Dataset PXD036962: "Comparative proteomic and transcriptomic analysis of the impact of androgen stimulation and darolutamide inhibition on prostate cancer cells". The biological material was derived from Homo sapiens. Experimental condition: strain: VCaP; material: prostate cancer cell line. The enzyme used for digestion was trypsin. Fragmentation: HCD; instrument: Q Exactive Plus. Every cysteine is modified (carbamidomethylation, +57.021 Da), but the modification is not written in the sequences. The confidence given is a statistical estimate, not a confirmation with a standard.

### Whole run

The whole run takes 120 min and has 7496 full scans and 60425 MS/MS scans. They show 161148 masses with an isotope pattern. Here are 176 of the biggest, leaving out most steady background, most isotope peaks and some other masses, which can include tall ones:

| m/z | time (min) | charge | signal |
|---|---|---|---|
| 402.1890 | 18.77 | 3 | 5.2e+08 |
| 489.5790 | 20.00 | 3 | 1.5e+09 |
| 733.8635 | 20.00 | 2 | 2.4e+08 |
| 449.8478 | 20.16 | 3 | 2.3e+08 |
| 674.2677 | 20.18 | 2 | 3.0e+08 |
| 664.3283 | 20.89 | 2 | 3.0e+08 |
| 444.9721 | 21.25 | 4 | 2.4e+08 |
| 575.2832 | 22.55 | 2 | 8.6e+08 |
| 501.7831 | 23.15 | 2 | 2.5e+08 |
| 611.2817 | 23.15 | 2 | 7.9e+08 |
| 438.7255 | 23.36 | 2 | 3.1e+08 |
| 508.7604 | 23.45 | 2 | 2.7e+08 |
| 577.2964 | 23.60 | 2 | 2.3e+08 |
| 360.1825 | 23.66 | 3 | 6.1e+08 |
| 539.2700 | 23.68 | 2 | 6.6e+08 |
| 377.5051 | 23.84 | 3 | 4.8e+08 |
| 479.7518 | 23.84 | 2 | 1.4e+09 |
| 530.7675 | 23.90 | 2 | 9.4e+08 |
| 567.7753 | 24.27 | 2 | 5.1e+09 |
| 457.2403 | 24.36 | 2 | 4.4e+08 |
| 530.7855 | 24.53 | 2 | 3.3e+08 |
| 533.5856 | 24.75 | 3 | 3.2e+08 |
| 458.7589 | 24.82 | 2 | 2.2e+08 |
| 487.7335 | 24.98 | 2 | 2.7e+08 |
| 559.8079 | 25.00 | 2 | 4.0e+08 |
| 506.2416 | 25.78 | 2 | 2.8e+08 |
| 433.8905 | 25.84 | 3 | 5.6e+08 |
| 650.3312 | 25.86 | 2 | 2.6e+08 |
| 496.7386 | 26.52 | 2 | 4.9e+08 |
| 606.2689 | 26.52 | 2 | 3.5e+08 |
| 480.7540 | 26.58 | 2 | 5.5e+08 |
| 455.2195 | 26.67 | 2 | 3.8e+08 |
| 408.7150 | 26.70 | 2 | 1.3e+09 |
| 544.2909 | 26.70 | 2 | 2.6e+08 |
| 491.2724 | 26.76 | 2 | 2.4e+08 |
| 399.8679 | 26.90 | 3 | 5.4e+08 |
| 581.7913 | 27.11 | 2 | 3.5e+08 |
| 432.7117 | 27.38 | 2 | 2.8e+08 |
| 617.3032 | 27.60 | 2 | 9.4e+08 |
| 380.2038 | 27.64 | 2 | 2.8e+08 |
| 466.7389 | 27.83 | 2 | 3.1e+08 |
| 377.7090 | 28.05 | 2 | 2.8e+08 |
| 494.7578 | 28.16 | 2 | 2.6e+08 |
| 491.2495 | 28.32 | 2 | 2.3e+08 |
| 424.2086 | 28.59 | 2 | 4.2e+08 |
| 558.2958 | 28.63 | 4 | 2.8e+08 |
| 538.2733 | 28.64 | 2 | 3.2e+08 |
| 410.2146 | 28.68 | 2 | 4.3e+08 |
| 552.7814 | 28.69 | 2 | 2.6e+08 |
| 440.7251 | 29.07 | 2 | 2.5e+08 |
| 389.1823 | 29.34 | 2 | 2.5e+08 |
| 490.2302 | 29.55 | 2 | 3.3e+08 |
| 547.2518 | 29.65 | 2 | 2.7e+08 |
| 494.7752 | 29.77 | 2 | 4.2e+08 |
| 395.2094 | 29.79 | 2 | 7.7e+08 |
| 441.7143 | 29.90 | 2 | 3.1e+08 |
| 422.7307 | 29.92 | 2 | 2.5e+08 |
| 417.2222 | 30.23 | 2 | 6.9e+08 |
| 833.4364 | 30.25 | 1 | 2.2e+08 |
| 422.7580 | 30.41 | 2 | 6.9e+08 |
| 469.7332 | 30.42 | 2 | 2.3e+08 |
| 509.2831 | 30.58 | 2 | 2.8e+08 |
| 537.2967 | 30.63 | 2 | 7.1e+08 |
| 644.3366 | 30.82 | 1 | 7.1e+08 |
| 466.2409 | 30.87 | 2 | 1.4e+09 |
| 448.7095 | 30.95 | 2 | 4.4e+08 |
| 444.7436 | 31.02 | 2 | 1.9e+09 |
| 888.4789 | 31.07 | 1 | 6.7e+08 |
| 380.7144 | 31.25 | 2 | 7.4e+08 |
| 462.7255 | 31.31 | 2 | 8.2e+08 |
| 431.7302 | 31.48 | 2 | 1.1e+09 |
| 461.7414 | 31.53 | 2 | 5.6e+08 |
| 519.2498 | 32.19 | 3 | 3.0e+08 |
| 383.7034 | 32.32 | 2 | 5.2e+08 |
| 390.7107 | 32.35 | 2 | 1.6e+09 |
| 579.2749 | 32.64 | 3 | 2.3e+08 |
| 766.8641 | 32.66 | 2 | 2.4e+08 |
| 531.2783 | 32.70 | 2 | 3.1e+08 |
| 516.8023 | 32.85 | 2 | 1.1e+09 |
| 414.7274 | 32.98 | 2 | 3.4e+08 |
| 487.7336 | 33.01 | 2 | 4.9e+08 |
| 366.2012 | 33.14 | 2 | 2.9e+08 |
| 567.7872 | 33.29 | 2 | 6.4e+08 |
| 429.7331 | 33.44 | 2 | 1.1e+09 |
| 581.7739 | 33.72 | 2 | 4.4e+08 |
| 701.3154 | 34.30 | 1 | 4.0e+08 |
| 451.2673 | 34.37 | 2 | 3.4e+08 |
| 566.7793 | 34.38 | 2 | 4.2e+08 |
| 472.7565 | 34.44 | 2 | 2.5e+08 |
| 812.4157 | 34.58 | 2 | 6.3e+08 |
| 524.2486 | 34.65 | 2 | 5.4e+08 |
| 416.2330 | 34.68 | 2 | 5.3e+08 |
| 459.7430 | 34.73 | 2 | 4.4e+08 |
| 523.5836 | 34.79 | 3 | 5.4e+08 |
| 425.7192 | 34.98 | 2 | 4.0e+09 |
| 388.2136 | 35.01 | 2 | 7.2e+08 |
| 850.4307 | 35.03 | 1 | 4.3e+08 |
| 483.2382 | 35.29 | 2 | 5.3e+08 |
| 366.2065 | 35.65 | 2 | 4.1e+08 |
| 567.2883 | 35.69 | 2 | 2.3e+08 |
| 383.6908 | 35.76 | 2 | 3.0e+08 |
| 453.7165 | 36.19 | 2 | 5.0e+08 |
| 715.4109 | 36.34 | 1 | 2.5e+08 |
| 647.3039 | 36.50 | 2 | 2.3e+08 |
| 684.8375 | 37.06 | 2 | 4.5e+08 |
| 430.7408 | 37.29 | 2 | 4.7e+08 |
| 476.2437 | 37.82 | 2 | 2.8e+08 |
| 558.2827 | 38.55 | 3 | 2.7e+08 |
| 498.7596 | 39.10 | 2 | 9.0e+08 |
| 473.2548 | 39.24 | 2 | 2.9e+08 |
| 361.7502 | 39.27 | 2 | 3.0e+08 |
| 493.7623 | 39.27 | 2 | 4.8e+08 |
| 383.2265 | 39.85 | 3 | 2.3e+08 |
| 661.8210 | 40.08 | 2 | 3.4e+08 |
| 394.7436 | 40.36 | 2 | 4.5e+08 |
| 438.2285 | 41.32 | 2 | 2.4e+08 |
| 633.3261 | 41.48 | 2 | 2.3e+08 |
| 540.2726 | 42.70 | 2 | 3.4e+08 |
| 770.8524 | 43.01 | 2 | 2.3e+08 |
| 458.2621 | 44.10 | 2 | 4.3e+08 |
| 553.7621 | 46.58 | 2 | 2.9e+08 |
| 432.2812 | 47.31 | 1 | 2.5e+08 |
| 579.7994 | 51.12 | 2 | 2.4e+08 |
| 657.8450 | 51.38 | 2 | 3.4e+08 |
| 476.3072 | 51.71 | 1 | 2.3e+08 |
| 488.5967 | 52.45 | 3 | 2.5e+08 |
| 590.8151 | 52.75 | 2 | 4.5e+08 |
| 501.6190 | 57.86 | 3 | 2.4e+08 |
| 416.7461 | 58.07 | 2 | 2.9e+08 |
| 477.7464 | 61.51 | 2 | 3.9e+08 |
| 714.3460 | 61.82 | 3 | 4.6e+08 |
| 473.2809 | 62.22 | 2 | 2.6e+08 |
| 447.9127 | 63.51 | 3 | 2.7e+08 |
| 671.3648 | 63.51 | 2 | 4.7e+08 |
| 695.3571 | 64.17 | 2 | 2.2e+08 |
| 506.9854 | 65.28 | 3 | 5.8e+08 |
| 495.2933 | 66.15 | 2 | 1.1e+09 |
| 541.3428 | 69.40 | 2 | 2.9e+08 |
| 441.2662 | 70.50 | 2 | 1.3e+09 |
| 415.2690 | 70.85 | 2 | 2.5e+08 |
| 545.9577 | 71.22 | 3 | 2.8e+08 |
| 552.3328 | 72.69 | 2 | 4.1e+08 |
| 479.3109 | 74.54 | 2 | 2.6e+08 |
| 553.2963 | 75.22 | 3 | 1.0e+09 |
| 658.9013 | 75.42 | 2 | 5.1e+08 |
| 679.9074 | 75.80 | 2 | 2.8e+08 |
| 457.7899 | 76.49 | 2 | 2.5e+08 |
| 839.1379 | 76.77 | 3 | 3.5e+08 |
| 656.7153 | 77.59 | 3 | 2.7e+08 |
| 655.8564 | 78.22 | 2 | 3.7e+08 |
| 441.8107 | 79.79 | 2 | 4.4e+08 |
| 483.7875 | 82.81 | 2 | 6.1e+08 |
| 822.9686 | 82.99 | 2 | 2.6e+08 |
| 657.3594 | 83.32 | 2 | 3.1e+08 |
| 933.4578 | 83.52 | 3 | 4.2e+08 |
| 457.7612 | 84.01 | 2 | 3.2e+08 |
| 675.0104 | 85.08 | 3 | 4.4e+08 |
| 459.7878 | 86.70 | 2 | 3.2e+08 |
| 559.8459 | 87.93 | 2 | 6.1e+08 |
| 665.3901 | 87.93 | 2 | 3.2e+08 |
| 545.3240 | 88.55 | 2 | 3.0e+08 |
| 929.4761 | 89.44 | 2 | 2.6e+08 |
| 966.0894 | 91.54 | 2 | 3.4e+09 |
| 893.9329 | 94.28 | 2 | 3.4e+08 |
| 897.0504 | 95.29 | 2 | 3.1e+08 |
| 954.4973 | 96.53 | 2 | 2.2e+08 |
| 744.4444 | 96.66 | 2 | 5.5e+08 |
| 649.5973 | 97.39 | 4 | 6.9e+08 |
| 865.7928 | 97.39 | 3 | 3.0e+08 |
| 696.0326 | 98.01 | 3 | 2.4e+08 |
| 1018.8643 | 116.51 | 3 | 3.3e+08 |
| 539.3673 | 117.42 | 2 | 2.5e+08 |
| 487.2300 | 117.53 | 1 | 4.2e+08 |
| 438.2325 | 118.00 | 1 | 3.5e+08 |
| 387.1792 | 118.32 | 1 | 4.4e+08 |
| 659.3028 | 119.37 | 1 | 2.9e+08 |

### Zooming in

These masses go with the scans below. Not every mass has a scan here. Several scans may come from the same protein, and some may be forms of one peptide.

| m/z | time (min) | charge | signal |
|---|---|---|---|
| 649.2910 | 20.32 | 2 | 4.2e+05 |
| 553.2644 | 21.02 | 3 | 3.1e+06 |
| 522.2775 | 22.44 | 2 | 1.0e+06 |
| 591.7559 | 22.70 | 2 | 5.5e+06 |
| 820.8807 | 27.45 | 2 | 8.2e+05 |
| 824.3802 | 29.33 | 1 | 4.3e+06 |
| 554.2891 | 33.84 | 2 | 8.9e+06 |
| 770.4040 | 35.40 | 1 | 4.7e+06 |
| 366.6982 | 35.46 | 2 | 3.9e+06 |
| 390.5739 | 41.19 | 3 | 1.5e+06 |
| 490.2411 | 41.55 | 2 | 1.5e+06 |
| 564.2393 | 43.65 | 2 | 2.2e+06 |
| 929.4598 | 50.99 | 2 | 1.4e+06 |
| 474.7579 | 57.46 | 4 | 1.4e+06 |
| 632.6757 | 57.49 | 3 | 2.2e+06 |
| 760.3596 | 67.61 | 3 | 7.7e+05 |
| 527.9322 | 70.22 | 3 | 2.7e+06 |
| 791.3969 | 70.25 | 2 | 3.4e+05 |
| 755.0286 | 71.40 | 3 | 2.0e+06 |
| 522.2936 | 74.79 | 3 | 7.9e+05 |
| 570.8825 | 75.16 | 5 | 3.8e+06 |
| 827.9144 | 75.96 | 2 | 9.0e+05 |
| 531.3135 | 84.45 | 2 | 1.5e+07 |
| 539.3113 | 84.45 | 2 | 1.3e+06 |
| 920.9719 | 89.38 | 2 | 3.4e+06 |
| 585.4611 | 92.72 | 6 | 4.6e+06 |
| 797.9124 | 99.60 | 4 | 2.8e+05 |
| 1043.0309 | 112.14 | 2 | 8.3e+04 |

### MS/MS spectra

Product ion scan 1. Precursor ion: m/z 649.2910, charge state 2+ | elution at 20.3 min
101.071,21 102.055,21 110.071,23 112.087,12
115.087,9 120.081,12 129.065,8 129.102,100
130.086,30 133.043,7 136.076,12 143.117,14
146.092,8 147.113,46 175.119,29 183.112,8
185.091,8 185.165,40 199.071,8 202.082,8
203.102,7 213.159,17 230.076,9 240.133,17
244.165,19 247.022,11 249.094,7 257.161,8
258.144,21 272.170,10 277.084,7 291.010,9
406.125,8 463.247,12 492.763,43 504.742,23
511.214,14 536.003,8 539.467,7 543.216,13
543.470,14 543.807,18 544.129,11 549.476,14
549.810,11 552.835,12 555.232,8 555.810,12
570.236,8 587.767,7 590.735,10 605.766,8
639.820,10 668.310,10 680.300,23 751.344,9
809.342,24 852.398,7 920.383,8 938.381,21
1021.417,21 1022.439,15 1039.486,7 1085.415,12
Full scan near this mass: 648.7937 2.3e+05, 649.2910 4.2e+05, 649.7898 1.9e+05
Proposed sequence: IVM(+15.99)EEGCSTQK, 99%
From: DNA-directed RNA polymerase I subunit RPA2 (POLR1B, Q9H9Y6)
Labelled peaks:
101.07: imm. Q
102.06: imm. E
129.10: y1-18
130.09: y1-17
133.04: imm. C(cam)
147.11: y1
185.17: a2
213.16: b2
257.16: y2-18
258.14: y2-17
406.13: internal-M(+15.99)EE
463.25: y4
511.21: y9-64(2+)
543.22: y9(2+)
680.30: y6
809.34: y7
920.38: y8-18
938.38: y8
1021.42: y9-64
1085.42: y9

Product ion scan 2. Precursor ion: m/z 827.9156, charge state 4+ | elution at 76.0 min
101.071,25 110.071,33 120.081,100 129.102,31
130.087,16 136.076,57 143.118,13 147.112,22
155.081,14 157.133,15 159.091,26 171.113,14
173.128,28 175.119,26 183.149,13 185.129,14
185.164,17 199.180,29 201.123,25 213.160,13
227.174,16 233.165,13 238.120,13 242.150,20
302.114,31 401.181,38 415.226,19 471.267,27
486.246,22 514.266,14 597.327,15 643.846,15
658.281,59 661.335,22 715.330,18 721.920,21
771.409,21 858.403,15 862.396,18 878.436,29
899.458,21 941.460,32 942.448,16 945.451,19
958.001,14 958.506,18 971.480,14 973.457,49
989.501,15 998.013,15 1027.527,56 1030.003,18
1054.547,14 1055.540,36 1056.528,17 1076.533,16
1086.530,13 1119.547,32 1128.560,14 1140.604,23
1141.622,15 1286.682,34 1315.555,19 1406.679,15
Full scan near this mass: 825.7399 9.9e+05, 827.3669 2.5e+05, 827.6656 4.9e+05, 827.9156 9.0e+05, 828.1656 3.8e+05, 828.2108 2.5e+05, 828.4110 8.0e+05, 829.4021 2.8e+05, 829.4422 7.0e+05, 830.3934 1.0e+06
Proposed sequence: QESYLGPTLFLLGGNSQFVHPSHHPEIM(+15.99)R via the M+1 peak, 90%
From: sn-1-specific diacylglycerol lipase ABHD11 (ABHD11, Q8NFV4)
Labelled peaks:
101.07: a1
110.07: imm. H
120.08: imm. F
136.08: imm. Y
175.12: y1
661.34: y5
858.40: b8-18
941.46: y17-64(2+)
971.48: b9-18
973.46: y17(2+)
989.50: b9
1030.00: y18(2+)
1054.55: y19-64(2+)
1055.54: y9-64
1086.53: y19(2+)
1119.55: y9

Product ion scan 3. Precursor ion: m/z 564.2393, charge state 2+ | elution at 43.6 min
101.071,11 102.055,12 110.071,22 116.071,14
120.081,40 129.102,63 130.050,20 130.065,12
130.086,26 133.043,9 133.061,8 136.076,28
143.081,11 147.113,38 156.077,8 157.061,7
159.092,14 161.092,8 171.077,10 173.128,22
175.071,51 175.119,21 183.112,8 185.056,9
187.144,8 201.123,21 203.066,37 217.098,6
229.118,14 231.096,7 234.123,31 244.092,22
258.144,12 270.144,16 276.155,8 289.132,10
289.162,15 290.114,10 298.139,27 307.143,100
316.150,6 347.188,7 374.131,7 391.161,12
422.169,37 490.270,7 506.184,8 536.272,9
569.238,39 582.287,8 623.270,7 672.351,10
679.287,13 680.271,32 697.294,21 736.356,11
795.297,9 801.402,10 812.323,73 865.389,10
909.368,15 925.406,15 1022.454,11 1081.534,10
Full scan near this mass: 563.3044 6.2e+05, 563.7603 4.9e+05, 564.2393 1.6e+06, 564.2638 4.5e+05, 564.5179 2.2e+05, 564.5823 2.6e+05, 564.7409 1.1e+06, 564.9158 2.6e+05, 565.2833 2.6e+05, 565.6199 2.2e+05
Proposed sequence: DSLDQFDCK, 99%
From: Exportin-5 (XPO5, Q9HAV4)
Labelled peaks:
101.07: imm. Q
120.08: imm. F
129.10: y1-18
130.09: y1-17
133.04: imm. C(cam)
147.11: y1
173.13: internal-SL-28
175.07: a2
183.11: internal-SL-18
185.06: b2-18
201.12: internal-SL
203.07: b2
229.12: internal-LD
244.09: internal-DQ
289.13: y2-18
290.11: y2-17
298.14: b3-18
307.14: y2
316.15: b3
391.16: internal-DQF
422.17: y3
506.18: internal-DQFD
569.24: y4
679.29: y5-18
680.27: y5-17
697.29: y5
795.30: y6-17
812.32: y6
925.41: y7

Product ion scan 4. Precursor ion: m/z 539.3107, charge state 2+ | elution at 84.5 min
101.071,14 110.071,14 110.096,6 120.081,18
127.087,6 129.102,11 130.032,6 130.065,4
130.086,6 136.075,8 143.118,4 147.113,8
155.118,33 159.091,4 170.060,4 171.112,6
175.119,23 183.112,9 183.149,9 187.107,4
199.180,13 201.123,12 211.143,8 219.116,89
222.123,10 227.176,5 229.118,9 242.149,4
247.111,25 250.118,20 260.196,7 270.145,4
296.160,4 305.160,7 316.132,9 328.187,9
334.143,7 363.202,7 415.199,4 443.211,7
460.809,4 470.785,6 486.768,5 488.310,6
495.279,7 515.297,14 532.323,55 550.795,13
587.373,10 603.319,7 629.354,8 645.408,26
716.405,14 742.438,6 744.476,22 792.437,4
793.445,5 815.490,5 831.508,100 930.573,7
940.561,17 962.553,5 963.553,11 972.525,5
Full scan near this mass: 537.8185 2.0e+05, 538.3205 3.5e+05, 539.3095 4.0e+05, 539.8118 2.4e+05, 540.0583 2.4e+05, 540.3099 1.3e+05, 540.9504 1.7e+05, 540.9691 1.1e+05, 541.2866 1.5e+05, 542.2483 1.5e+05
Proposed sequence: M(+15.99)VSVLPIFR, 99%
From: NHL repeat-containing protein 2 (NHLRC2, Q8NBF2)
Labelled peaks:
120.08: imm. F
175.12: y1
183.11: b2-64
183.15: internal-LP-28
187.11: internal-VS
211.14: internal-LP
219.12: a2
247.11: b2
270.15: b3-64
305.16: y2-17
316.13: b3-18
334.14: b3
415.20: b4-18
515.30: y4-17
532.32: y4
645.41: y5
744.48: y6
831.51: y7
930.57: y8
Probably mixed in: LLQHHITEQLQDIVDILK [z=4] - y1 147.11, b2 227.18, y2 260.20, y4 488.31, y5 587.37, b5 629.35, b6 742.44, y7 815.49, b8 972.53

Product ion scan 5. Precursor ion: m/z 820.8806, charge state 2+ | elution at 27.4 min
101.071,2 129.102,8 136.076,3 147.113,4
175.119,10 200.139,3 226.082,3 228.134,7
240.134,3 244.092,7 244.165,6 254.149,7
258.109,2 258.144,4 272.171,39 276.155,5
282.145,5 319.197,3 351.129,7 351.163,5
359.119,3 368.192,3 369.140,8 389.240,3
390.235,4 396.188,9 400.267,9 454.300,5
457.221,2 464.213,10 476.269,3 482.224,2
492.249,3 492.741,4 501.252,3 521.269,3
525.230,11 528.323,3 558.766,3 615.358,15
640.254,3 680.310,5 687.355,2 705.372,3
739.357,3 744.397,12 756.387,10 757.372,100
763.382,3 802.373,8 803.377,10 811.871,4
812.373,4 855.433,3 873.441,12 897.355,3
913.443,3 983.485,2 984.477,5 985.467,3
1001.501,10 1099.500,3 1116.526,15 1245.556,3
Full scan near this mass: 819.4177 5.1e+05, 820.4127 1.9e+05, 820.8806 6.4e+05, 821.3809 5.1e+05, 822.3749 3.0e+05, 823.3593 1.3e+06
Proposed sequence: (-17.03)-QGINEDQEESQKPR, 99%
From: tRNA methyltransferase 10 homolog A (TRMT10A, Q8TBZ6)
Labelled peaks:
101.07: imm. Q
175.12: y1
200.14: internal-IN-28
226.08: internal-NE-18
228.13: internal-IN
244.09: internal-NE
254.15: a3
258.11: internal-QE
272.17: y2
282.15: b3
359.12: internal-NED
368.19: a4
396.19: b4
400.27: y3
492.25: y8-18(2+)
492.74: y8-17(2+)
501.25: y8(2+)
525.23: b5
528.32: y4
558.77: y9(2+)
615.36: y5
640.25: b6
680.31: y11(2+)
744.40: y6
811.87: precursor-18(2+)
812.37: precursor-17(2+)
855.43: y7-18
873.44: y7
897.36: b8
983.49: y8-18
984.48: y8-17
1001.50: y8
1099.50: y9-17
1116.53: y9
1245.56: y10

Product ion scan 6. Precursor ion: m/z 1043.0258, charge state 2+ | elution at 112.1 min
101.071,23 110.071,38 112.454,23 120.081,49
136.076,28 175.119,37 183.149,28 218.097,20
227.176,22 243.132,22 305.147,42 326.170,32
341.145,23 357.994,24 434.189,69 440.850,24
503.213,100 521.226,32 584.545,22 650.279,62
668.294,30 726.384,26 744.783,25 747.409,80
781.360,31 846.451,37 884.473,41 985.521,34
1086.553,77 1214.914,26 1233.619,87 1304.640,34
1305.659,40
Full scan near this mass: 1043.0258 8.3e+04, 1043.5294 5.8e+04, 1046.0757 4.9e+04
Proposed sequence: (+27.99)-YLESFLAFTTHPSQFLR, 90%
From: Exportin-5 (XPO5, Q9HAV4)
Labelled peaks:
101.07: imm. Q
110.07: imm. H
120.08: imm. F
136.08: imm. Y
175.12: y1
243.13: internal-LE
305.15: b2
434.19: b3
503.21: b4-18
521.23: b4
650.28: b5-18
668.29: b5
747.41: y6
884.47: y7
985.52: y8
1086.55: y9
1233.62: y10

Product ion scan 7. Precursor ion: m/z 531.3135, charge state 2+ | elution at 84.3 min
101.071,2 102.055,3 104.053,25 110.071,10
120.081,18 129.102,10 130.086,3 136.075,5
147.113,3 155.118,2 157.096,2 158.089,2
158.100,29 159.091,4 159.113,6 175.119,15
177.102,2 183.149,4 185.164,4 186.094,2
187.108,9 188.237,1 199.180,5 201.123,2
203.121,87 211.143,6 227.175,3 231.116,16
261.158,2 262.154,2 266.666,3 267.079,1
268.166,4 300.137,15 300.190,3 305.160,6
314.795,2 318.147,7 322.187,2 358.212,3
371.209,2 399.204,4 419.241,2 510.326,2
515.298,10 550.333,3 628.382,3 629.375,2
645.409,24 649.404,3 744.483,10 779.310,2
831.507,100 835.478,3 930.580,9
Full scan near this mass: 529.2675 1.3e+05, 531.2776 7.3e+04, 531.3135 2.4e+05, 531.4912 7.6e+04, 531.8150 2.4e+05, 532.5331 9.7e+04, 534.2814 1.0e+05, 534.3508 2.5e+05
Relative to scan 4, the neutral mass is about 15.99 Da lighter. Shared peaks include scan 4's y1, y5, y6, y7 and y8. Moved by the same mass: that scan's b2 to 231.12, b3 to 318.15.
Proposed sequence: MVSVLPIFR, 99%
From: NHL repeat-containing protein 2 (NHLRC2, Q8NBF2)
Labelled peaks:
104.05: imm. M
120.08: imm. F
159.11: internal-VS-28
175.12: y1
183.15: internal-LP-28
187.11: internal-VS
203.12: a2
211.14: internal-LP
231.12: b2
261.16: internal-IF
266.67: y4(2+)
300.14: b3-18
300.19: internal-SVL
305.16: y2-17
318.15: b3
322.19: y2
358.21: internal-PIF
399.20: b4-18
515.30: y4-17
628.38: y5-17
645.41: y5
744.48: y6
831.51: y7
930.58: y8

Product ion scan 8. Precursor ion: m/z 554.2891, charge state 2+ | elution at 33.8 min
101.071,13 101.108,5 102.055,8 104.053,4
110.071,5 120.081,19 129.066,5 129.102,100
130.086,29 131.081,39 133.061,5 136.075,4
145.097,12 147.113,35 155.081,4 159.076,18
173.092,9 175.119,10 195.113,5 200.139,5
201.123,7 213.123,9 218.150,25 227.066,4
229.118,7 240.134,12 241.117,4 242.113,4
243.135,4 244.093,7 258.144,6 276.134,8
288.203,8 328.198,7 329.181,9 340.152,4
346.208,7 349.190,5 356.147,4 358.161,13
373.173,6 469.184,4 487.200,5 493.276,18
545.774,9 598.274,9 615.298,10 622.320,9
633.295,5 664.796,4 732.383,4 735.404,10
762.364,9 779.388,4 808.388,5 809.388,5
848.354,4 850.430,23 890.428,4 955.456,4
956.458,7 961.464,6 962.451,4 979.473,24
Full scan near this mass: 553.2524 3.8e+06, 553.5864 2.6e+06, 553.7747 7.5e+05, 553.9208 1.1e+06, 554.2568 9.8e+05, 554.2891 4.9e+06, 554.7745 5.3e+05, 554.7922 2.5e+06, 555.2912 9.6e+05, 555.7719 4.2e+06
Proposed sequence: KEDLEFQAK, 99%
From: DNA repair protein complementing XP-C cells (XPC, Q01831)
Labelled peaks:
101.07: imm. Q
101.11: a1
102.06: imm. E
120.08: imm. F
129.10: y1-18
130.09: y1-17
147.11: y1
200.14: y2-18
201.12: y2-17
218.15: y2
229.12: internal-DL
240.13: b2-18
241.12: b2-17
243.14: internal-LE
258.14: b2
276.13: internal-FQ
328.20: y3-18
329.18: y3-17
340.15: internal-EDL-18
346.21: y3
356.15: b3-17
358.16: internal-EDL
373.17: b3
487.20: internal-EDLE
493.28: y4
545.77: precursor-17(2+)
598.27: b5-17
615.30: b5
622.32: y5
735.40: y6
762.36: b6
850.43: y7
890.43: b7
961.46: b8
962.45: y8-17
979.47: y8

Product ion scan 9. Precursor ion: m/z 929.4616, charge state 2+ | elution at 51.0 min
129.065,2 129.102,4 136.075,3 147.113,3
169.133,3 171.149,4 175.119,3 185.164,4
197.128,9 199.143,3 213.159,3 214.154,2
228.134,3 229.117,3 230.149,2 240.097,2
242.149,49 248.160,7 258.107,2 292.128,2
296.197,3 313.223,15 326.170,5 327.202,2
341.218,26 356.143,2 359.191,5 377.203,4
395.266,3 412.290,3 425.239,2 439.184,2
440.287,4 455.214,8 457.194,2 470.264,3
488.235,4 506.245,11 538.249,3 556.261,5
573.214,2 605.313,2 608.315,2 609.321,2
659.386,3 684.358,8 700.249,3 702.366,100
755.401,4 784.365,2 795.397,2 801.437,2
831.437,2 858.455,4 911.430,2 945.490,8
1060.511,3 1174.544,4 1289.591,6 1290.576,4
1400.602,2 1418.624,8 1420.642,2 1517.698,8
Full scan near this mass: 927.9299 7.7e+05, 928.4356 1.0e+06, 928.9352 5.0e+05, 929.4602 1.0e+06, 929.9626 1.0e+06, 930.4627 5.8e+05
Proposed sequence: GALVVEDNDSGVPVEETK, 99%
From: Pseudouridylate synthase 7 homolog (PUS7, Q96PZ0)
Labelled peaks:
129.07: b2
129.10: y1-18
147.11: y1
169.13: internal-VP-28
171.15: internal-VV-28
185.16: internal-LV-28
197.13: internal-VP
199.14: internal-VV
213.16: internal-LV
214.15: a3
229.12: internal-VE
230.15: y2-18
242.15: b3
248.16: y2
296.20: internal-VPV
313.22: a4
326.17: internal-PVE
341.22: b4
359.19: y3-18
377.20: y3
412.29: a5
425.24: internal-VPVE
440.29: b5
455.21: internal-PVEE
488.24: y4-18
506.25: y4
556.26: internal-PVEET
605.31: y5
684.36: b7
702.37: y6
801.44: y7
858.46: y8
945.49: y9
1060.51: y10
1289.59: y12
1418.62: y13
1517.70: y14

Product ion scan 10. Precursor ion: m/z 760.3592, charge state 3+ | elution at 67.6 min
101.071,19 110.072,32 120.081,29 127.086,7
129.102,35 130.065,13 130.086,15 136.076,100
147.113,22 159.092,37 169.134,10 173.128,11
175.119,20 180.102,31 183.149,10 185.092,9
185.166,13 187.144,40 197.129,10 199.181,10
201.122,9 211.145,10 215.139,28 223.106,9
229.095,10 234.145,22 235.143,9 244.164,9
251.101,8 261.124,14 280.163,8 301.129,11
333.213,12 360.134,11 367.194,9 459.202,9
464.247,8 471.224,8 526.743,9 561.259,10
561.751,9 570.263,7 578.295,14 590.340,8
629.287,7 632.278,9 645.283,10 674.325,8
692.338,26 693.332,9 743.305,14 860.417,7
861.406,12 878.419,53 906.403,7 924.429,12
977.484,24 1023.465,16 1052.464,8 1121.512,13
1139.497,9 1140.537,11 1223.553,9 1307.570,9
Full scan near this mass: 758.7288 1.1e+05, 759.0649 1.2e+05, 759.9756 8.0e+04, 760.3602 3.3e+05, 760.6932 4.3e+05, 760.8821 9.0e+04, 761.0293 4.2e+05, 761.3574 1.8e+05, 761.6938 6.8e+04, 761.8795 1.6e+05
Proposed sequence: LM(+15.99)YIHSYQSYVWNNMVSK, 99%
From: Pseudouridylate synthase 7 homolog (PUS7, Q96PZ0)
Labelled peaks:
101.07: imm. Q
110.07: imm. H
129.10: y1-18
130.09: y1-17
136.08: imm. Y
147.11: y1
159.09: imm. W
197.13: b2-64
223.11: internal-SY-28
229.10: internal-NN
234.15: y2
251.10: internal-SY
261.12: b2
301.13: internal-WN
333.21: y3
360.13: internal-NNM
459.20: internal-NNMV
464.25: y4
526.74: b8(2+)
561.26: y5-17
561.75: b9-17(2+)
570.26: b9(2+)
578.30: y5
674.33: b5
692.34: y6
860.42: y7-18
861.41: y7-17
878.42: y7
906.40: b7-18
924.43: b7
977.48: y8
1023.47: b16(2+)
1121.51: b9-18
1139.50: b9
1140.54: y9

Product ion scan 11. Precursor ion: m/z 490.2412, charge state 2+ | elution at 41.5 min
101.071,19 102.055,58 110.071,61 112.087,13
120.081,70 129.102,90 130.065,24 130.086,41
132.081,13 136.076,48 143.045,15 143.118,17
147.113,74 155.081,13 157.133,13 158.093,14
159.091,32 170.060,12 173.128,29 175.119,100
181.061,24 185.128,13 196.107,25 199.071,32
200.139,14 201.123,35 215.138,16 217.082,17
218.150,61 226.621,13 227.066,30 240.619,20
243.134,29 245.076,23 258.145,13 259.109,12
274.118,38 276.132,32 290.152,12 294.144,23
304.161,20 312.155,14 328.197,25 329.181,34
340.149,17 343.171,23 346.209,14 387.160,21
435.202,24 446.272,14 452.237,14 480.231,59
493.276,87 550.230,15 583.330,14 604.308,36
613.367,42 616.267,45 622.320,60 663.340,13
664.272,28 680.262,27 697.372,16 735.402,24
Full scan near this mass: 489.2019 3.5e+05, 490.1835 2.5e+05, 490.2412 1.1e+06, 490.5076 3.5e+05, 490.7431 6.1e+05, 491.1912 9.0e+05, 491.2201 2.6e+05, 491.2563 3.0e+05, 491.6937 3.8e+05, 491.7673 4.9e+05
Relative to scan 8, this peptide measures about 128.10 Da lighter. Recurring here: that scan's y1, y2, y3, y4, y5 and y6. Moved by the same mass: scan 8's b3 to 245.08 (b2 here).
Proposed sequence: EDLEFQAK, 99%
From: DNA repair protein complementing XP-C cells (XPC, Q01831)
Labelled peaks:
101.07: imm. Q
102.06: a1
120.08: imm. F
129.10: y1-18
130.09: y1-17
147.11: y1
200.14: y2-18
201.12: y2-17
217.08: a2
218.15: y2
227.07: b2-18
245.08: b2
328.20: y3-18
329.18: y3-17
340.15: b3-18
346.21: y3
493.28: y4
604.31: y5-18
622.32: y5
735.40: y6

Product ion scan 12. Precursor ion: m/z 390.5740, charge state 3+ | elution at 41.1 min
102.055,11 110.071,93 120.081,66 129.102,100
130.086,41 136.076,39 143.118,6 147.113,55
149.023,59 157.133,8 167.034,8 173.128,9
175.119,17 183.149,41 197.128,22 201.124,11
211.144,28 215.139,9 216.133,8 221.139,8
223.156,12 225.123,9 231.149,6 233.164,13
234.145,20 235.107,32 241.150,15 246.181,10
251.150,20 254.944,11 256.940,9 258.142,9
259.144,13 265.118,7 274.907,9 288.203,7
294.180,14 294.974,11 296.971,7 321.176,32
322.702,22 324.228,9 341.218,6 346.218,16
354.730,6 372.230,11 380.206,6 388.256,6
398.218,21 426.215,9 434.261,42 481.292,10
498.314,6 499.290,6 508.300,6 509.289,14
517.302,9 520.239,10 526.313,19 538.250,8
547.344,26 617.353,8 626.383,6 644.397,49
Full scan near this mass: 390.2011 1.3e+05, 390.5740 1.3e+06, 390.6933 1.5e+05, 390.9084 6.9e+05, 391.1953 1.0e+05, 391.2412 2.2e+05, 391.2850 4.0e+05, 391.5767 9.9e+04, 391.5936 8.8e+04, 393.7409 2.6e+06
Proposed sequence: KFLHPLLSSK, 99%
From: Receptor expression-enhancing protein 3 (REEP3, Q6NUK4)
Labelled peaks:
110.07: imm. H
120.08: imm. F
129.10: y1-18
130.09: y1-17
147.11: y1
173.13: internal-LS-28
183.15: internal-PL-28
201.12: internal-LS
211.14: internal-PL
216.13: y2-18
223.16: internal-LH-28
234.15: y2
251.15: internal-LH
259.14: b2-17
321.18: y3
322.70: y6(2+)
324.23: internal-PLL
372.23: b3-17
398.22: internal-FLH
434.26: y4
508.30: b4-18
509.29: b4-17
526.31: b4
547.34: y5
626.38: y6-18
644.40: y6

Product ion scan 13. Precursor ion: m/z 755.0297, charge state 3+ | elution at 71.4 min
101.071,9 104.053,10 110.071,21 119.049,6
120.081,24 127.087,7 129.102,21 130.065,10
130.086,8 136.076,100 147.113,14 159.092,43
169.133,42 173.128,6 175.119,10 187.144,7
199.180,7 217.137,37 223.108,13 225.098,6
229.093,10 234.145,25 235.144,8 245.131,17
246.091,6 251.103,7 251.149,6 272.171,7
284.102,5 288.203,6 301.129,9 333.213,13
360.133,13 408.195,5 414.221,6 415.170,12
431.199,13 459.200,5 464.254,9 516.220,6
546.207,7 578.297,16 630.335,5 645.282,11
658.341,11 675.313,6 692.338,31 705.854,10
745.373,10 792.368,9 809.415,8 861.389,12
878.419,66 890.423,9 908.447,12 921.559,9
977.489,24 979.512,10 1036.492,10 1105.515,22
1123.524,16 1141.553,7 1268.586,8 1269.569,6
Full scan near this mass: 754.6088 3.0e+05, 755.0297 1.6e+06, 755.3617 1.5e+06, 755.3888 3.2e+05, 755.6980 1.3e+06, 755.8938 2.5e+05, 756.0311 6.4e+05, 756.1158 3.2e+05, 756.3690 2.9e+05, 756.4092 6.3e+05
Against scan 10, the neutral mass is about 15.99 Da lighter. Shared peaks include scan 10's y1, y2, y3, y4, y5, y6, y7 and y8. Moved by the same mass: that scan's b2 to 245.13, b5 to 658.34, b9 to 1123.52.
Proposed sequence: LMYIHSYQSYVWNNMVSK, 99%
From: Pseudouridylate synthase 7 homolog (PUS7, Q96PZ0)
Labelled peaks:
101.07: imm. Q
104.05: imm. M
110.07: imm. H
129.10: y1-18
130.09: y1-17
136.08: imm. Y
147.11: y1
159.09: imm. W
217.14: a2
223.11: internal-SY-28
225.10: internal-HS
229.09: internal-NN
234.15: y2
245.13: b2
246.09: internal-NM
251.10: internal-SY
251.15: internal-IH
301.13: internal-WN
333.21: y3
360.13: internal-NNM
408.20: b3
415.17: internal-WNN
431.20: y7-17(2+)
459.20: internal-NNMV
464.25: y4
516.22: internal-HSYQ
578.30: y5
658.34: b5
675.31: y6-17
692.34: y6
745.37: b6
861.39: y7-17
878.42: y7
890.42: b7-18
977.49: y8
1036.49: b8
1105.52: b9-18
1123.52: b9
1268.59: b10-18
1269.57: b10-17

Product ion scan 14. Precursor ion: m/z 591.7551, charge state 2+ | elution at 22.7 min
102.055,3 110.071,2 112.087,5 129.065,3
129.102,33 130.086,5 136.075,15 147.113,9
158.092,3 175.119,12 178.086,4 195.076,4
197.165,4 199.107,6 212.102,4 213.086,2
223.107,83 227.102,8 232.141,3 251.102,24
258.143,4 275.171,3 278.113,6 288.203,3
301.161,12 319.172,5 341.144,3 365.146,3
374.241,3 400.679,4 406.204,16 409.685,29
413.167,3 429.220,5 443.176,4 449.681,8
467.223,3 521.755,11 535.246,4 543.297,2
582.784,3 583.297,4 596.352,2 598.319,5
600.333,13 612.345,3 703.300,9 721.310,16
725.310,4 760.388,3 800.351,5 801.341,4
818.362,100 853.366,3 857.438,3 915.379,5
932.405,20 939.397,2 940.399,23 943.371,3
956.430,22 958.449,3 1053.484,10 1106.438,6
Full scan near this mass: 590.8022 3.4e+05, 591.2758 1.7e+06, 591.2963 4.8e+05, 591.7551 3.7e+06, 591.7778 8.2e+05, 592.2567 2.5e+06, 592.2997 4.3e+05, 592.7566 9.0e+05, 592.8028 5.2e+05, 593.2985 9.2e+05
Proposed sequence: SYNPEGESSGR, 99%
From: DNA-directed RNA polymerase II subunit GRINL1A (POLR2M, P0CAP2)
Labelled peaks:
102.06: imm. E
112.09: imm. R-17
136.08: imm. Y
158.09: y1-17
175.12: y1
199.11: internal-PE-28
212.10: internal-NP
223.11: a2
227.10: internal-PE
232.14: y2
251.10: b2
278.11: internal-YN
301.16: y3-18
319.17: y3
341.14: internal-NPE
365.15: b3
400.68: y8-18(2+)
406.20: y4
409.69: y8(2+)
413.17: internal-PEGE
535.25: y5
703.30: y7-18
721.31: y7
800.35: y8-18
801.34: y8-17
818.36: y8
915.38: y9-17
932.41: y9
Probably mixed in: KLSQEEYER [z=2] - y3 467.22, y5 725.31, y6 853.37, y7 940.40, y8 1053.48

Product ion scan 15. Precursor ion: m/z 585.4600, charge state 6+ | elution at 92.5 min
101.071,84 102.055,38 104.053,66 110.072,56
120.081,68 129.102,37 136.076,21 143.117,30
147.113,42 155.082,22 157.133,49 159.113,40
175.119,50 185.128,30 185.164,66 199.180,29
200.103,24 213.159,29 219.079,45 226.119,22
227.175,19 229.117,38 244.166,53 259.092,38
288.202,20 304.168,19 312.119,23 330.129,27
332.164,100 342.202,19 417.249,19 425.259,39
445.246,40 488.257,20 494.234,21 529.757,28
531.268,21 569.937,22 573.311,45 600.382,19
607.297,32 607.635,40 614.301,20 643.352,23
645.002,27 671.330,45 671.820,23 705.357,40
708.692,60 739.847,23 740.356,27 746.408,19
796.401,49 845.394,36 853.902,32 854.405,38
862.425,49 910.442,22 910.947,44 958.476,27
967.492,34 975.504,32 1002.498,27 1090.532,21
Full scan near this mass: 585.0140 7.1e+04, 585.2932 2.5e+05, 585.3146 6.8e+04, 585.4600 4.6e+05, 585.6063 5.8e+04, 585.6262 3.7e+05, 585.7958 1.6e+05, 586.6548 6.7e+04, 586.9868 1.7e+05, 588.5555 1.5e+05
Proposed sequence: M(+15.99)ALIQMGSVEEAVQALIDLHNHDLGENHHLR via the M+1 peak, 50%; M(+15.99)ALIQMGSVEEAVQALIDLHN(+0.98)HDLGENHHLR, 20%; M(+15.99)ALIQMGSVEEAVQ(+0.98)ALIDLHNHDLGENHHLR, 5%; something unlisted, 25%
From: Polypyrimidine tract-binding protein 1 (PTBP1, P26599), if the peptide is right
Labelled peaks (top candidate):
101.07: imm. Q
102.06: imm. E
104.05: imm. M
110.07: imm. H
155.08: b2-64
157.13: internal-AL-28
175.12: y1
185.13: internal-AL
199.18: internal-LI-28
200.10: internal-QA
219.08: b2
227.18: internal-LI
229.12: internal-VE
259.09: internal-EE
288.20: y2
304.17: a3
312.12: internal-EEA-18
330.13: internal-EEA
332.16: b3
342.20: internal-LID
417.25: a4
425.26: y3
445.25: b4
488.26: y8(2+)
531.27: y13(3+)
573.31: b5
607.30: y15(3+)
607.64: y15(3+)+i
614.30: y10(2+)
645.00: y16(3+)
671.33: y11(2+)
739.85: y12(2+)
796.40: y13(2+)
845.39: y7-17
853.90: y14(2+)
854.41: y14(2+)+i
862.43: y7
910.44: y15(2+)
910.95: y15(2+)+i
958.48: y8-17
975.50: y8
1002.50: y17(2+)
1090.53: y9

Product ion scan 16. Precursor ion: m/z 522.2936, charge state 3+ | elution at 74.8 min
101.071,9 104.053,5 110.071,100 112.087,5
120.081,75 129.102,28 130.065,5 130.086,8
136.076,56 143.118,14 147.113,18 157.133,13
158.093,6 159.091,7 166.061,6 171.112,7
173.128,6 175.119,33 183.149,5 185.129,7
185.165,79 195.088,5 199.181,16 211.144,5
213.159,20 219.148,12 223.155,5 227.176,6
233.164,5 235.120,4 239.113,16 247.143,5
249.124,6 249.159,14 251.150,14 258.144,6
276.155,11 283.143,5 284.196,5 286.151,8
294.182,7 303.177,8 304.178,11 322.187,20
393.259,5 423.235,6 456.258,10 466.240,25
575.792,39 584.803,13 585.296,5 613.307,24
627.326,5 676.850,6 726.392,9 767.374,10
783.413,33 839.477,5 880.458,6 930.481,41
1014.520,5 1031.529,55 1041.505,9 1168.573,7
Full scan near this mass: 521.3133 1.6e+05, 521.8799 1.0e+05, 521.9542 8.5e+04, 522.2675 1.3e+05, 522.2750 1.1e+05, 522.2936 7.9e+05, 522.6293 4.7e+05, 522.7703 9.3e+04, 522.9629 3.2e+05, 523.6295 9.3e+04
Proposed sequence: LVALHTFGLFYQR, 99%
From: Serine protease FAM111B (FAM111B, Q6SJ93)
Labelled peaks:
101.07: imm. Q
110.07: imm. H
112.09: imm. R-17
120.08: imm. F
136.08: imm. Y
143.12: internal-VA-28
157.13: internal-AL-28
158.09: y1-17
171.11: internal-VA
175.12: y1
185.13: internal-AL
185.17: a2
213.16: b2
223.16: internal-LH-28
239.11: internal-HT
249.12: internal-TF
251.15: internal-LH
284.20: b3
286.15: y2-17
303.18: y2
322.19: internal-ALH
423.24: internal-ALHT
466.24: y3
575.79: y9-18(2+)
584.80: y9(2+)
613.31: y4
726.39: y5
783.41: y6
839.48: b8
930.48: y7
1031.53: y8

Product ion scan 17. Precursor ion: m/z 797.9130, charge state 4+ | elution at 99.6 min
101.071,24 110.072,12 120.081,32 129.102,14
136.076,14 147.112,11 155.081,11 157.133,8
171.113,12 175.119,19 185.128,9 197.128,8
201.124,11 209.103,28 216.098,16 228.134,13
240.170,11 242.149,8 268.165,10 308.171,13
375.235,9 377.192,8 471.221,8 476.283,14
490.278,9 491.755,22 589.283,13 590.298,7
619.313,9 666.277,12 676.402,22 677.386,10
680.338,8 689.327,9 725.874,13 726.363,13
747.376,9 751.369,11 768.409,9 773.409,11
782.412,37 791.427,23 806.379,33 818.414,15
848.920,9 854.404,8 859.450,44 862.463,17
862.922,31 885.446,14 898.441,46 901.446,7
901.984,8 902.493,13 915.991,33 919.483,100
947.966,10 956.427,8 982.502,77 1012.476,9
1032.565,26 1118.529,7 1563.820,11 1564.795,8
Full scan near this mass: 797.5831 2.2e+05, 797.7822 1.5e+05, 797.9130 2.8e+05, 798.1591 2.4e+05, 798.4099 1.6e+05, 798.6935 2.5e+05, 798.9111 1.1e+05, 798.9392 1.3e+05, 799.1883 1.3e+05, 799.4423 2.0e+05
Proposed sequence: AHVESFNYAVHEGLGLAVQAIPPFEFAFK, 90%
From: DNA-directed RNA polymerase I subunit RPA2 (POLR1B, Q9H9Y6)
Labelled peaks:
101.07: imm. Q
110.07: imm. H
120.08: imm. F
129.10: y1-18
136.08: imm. Y
147.11: y1
209.10: b2
228.13: internal-GLG
242.15: internal-GLA
308.17: b3
471.22: internal-PPFE
491.76: y8(2+)
689.33: internal-PPFEFA
806.38: b15(2+)
854.40: b16-17(2+)
862.92: b16(2+)
885.45: y7
898.44: b17(2+)
947.97: b18(2+)
982.50: y8
1118.53: b10

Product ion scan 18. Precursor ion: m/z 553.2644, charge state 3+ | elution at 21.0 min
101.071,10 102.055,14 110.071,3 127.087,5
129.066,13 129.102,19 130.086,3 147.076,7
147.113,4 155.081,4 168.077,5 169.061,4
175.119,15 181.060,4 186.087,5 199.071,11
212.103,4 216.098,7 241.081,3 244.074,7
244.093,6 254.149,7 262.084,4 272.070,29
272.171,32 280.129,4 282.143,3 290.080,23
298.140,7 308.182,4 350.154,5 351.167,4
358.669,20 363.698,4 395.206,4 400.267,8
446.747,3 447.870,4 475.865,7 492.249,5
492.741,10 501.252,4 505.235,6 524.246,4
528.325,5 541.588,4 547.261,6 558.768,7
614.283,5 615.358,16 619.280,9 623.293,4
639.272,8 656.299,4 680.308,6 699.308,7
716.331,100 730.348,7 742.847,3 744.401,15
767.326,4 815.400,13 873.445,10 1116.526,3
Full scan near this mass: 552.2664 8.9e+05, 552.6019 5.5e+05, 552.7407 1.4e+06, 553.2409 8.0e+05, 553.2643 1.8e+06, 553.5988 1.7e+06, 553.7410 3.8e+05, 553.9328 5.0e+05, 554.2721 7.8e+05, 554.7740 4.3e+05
Relative to scan 5, the neutral mass is about 17.02 Da heavier. Recurring here: that scan's y4, y5, y6, y7, y8(2+), y9, y9(2+) and y11(2+).
Proposed sequence: QGINEDQEESQKPR, 99%
From: tRNA methyltransferase 10 homolog A (TRMT10A, Q8TBZ6)
Labelled peaks:
101.07: a1
102.06: imm. E
168.08: b2-18
169.06: b2-17
175.12: y1
186.09: b2
272.17: y2
282.14: b3-17
308.18: y5(2+)
363.70: y6-18(2+)
395.21: b4-18
400.27: y3
492.25: y8-18(2+)
492.74: y8-17(2+)
501.25: y8(2+)
524.25: b5-18
528.33: y4
547.26: precursor-18(3+)
558.77: y9(2+)
614.28: y10-18(2+)
615.36: y5
623.29: y10(2+)
639.27: b6-18
680.31: y11(2+)
744.40: y6
767.33: b7-18
873.45: y7
1116.53: y9
Probably mixed in: ECVPNSNER [z=2] - b2 290.08, y4 505.24, y5 619.28, y6 716.33, y7 815.40

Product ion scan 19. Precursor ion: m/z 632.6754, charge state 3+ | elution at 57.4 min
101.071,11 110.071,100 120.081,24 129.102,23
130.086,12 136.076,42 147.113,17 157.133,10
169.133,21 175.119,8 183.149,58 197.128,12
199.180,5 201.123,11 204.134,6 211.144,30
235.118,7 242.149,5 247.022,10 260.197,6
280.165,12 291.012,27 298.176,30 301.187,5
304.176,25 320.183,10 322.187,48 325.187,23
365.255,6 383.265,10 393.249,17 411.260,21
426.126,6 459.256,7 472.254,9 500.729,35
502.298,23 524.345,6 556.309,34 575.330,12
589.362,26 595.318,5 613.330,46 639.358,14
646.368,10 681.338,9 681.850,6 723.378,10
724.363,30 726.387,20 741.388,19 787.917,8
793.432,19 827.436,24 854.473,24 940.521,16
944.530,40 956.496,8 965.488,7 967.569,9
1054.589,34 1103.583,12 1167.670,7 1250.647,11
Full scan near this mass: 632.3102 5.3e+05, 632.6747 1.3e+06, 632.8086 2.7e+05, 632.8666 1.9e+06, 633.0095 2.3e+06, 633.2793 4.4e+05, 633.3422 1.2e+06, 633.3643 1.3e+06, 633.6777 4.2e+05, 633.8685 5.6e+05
Proposed sequence: ALHPVQFYLTSHGGQLK, 99%
From: tRNA methyltransferase 10 homolog A (TRMT10A, Q8TBZ6)
Labelled peaks:
101.07: imm. Q
110.07: imm. H
120.08: imm. F
129.10: y1-18
130.09: y1-17
136.08: imm. Y
147.11: y1
157.13: a2
260.20: y2
304.18: b3-18
320.18: y6(2+)
322.19: b3
325.19: internal-PVQ
472.25: internal-PVQF
502.30: y5
639.36: y6
646.37: b6
726.39: y7
787.92: y14(2+)
793.43: b7
827.44: y8
940.52: y9
956.50: b8
1103.58: y10
1250.65: y11

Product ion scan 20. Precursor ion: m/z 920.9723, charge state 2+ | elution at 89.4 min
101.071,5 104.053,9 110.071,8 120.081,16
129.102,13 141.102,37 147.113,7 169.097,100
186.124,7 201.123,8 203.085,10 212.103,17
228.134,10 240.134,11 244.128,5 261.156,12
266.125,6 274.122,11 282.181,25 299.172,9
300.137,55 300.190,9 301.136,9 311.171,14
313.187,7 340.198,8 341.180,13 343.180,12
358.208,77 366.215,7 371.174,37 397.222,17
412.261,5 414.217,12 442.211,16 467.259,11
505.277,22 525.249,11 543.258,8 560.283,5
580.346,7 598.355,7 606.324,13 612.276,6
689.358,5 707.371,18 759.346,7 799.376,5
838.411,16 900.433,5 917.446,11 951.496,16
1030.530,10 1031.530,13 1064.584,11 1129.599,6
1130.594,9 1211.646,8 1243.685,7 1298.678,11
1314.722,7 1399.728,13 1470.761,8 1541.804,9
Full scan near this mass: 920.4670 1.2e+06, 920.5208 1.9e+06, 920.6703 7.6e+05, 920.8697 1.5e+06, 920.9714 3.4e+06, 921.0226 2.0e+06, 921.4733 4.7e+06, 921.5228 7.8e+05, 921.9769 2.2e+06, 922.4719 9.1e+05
Proposed sequence: PAMAATSFILMTTFPNK, 99%
From: NSFL1 cofactor p47 (NSFL1C, Q9UNZ2)
Labelled peaks:
104.05: imm. M
120.08: imm. F
129.10: y1-18
141.10: a2
147.11: y1
169.10: b2
203.09: internal-AM
212.10: internal-PN
244.13: y2-17
261.16: y2
274.12: internal-AMA
300.14: b3
340.20: y3-18
341.18: y3-17
343.18: a4
358.21: y3
371.17: b4
414.22: a5
442.21: b5
505.28: y4
525.25: b6-18
543.26: b6
606.32: y5
612.28: b7-18
689.36: y6-18
707.37: y6
759.35: b8-18
838.41: y7
951.50: y8
1064.58: y9
1211.65: y10
1298.68: y11
1399.73: y12
1470.76: y13
1541.80: y14

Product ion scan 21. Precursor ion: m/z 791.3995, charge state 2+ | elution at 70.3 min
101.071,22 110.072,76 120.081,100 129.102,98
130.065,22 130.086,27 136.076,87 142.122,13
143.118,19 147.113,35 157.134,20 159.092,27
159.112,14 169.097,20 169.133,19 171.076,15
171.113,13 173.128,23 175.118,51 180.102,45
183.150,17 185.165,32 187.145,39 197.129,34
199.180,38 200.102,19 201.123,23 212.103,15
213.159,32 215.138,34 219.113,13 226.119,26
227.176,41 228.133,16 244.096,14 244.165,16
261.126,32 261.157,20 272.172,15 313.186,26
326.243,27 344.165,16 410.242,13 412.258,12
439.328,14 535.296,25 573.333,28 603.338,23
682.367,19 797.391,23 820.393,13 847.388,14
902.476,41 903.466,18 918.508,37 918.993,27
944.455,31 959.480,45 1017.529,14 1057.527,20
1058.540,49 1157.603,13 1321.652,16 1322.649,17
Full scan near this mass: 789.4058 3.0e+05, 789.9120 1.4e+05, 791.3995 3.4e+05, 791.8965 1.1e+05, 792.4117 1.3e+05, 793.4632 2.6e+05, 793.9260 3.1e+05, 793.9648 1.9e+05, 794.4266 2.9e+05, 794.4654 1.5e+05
Proposed sequence: IM(+15.99)TYLFDFPHGPK, 99%
From: Cytosolic purine 5'-nucleotidase (NT5C2, P49902)
Labelled peaks:
110.07: imm. H
120.08: imm. F
129.10: y1-18
130.09: y1-17
136.08: imm. Y
147.11: y1
197.13: b2-64
244.17: y2
261.13: b2
344.17: b3-18
535.30: y5
682.37: y6
797.39: y7
944.46: y8
1057.53: y9
1321.65: y11
1322.65: y11+i

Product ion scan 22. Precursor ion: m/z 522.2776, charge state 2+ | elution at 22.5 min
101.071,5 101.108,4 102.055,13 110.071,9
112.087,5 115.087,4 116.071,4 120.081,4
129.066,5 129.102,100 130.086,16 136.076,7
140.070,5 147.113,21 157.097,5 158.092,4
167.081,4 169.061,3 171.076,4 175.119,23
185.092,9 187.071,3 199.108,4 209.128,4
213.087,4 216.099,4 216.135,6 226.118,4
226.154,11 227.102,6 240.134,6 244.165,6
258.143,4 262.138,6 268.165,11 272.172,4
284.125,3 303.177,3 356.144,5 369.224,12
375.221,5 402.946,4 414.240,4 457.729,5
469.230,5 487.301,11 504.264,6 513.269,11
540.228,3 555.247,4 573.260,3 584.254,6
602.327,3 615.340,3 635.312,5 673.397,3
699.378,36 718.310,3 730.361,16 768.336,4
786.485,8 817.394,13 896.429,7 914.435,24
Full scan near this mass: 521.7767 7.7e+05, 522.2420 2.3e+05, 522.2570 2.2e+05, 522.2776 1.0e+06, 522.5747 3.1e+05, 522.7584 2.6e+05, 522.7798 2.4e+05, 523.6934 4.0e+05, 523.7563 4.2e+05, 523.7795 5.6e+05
Proposed sequence: ESKPDALAGR, 95%
From: E3 ubiquitin-protein ligase HACE1 (HACE1, Q8IYU2)
Labelled peaks:
101.11: imm. K
102.06: a1
112.09: imm. R-17
158.09: y1-17
175.12: y1
284.13: internal-PDA
303.18: y3
414.24: y8(2+)
487.30: y5
513.27: precursor-18(2+)
540.23: b5-17
602.33: y6
699.38: y7
Probably mixed in: KPSPEELDK [z=2] - y1 147.11, b2 226.15, y2 262.14, y3 375.22, y4 504.26, y6 730.36, y7 817.39

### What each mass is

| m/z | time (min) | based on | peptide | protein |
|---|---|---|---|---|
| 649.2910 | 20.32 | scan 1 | IVM(+15.99)EEGCSTQK | POLR1B |
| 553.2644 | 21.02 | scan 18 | QGINEDQEESQKPR | TRMT10A |
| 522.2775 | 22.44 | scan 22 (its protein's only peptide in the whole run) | ESKPDALAGR | HACE1 (rests on one peptide) |
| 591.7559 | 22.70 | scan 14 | SYNPEGESSGR | POLR2M |
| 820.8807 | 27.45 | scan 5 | (-17.03)-QGINEDQEESQKPR | TRMT10A |
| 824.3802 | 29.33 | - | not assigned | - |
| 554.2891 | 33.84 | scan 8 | KEDLEFQAK | XPC |
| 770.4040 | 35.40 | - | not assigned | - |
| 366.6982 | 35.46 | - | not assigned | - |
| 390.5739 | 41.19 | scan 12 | KFLHPLLSSK | REEP3 |
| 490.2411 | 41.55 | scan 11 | EDLEFQAK | XPC |
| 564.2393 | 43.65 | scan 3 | DSLDQFDCK | XPO5 |
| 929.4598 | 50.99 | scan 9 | GALVVEDNDSGVPVEETK | PUS7 |
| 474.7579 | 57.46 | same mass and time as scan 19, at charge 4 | ALHPVQFYLTSHGGQLK | TRMT10A |
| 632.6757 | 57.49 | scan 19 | ALHPVQFYLTSHGGQLK | TRMT10A |
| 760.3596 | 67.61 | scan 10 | LM(+15.99)YIHSYQSYVWNNMVSK | PUS7 |
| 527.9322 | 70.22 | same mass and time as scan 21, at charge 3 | IM(+15.99)TYLFDFPHGPK | NT5C2 |
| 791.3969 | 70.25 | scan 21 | IM(+15.99)TYLFDFPHGPK | NT5C2 |
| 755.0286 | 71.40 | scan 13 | LMYIHSYQSYVWNNMVSK | PUS7 |
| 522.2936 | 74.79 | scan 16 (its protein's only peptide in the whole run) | LVALHTFGLFYQR | FAM111B (rests on one peptide) |
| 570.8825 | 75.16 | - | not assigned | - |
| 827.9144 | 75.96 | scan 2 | QESYLGPTLFLLGGNSQFVHPSHHPEIM(+15.99)R via the M+1 peak | ABHD11 |
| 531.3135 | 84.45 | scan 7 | MVSVLPIFR | NHLRC2 |
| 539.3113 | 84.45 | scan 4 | M(+15.99)VSVLPIFR | NHLRC2 |
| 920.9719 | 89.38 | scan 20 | PAMAATSFILMTTFPNK | NSFL1C |
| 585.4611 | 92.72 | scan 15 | M(+15.99)ALIQMGSVEEAVQALIDLHNHDLGENHHLR via the M+1 peak (uncertain) | PTBP1, if the peptide is right |
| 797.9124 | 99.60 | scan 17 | AHVESFNYAVHEGLGLAVQAIPPFEFAFK | POLR1B |
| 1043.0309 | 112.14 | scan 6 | (+27.99)-YLESFLAFTTHPSQFLR | XPO5 |

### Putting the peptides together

- Scans 1 and 17: 2 peptides of DNA-directed RNA polymerase I subunit RPA2 (POLR1B, Q9H9Y6). These scans cover residues 41-69 and 288-298 of its 1135 residues.
- Scans 3 and 6: 2 peptides of Exportin-5 (XPO5, Q9HAV4). These scans cover residues 352-368 and 1124-1132 of its 1204 residues.
- Scans 5, 18 and 19: 2 peptides of tRNA methyltransferase 10 homolog A (TRMT10A, Q8TBZ6). These scans cover residues 19-32 and 135-151 of its 339 residues.
- Scans 8 and 11: 2 peptides of DNA repair protein complementing XP-C cells (XPC, Q01831). These scans cover residues 620-628 of its 940 residues.
- Scans 9, 10 and 13: 2 peptides of Pseudouridylate synthase 7 homolog (PUS7, Q96PZ0). These scans cover residues 14-31 and 473-490 of its 661 residues.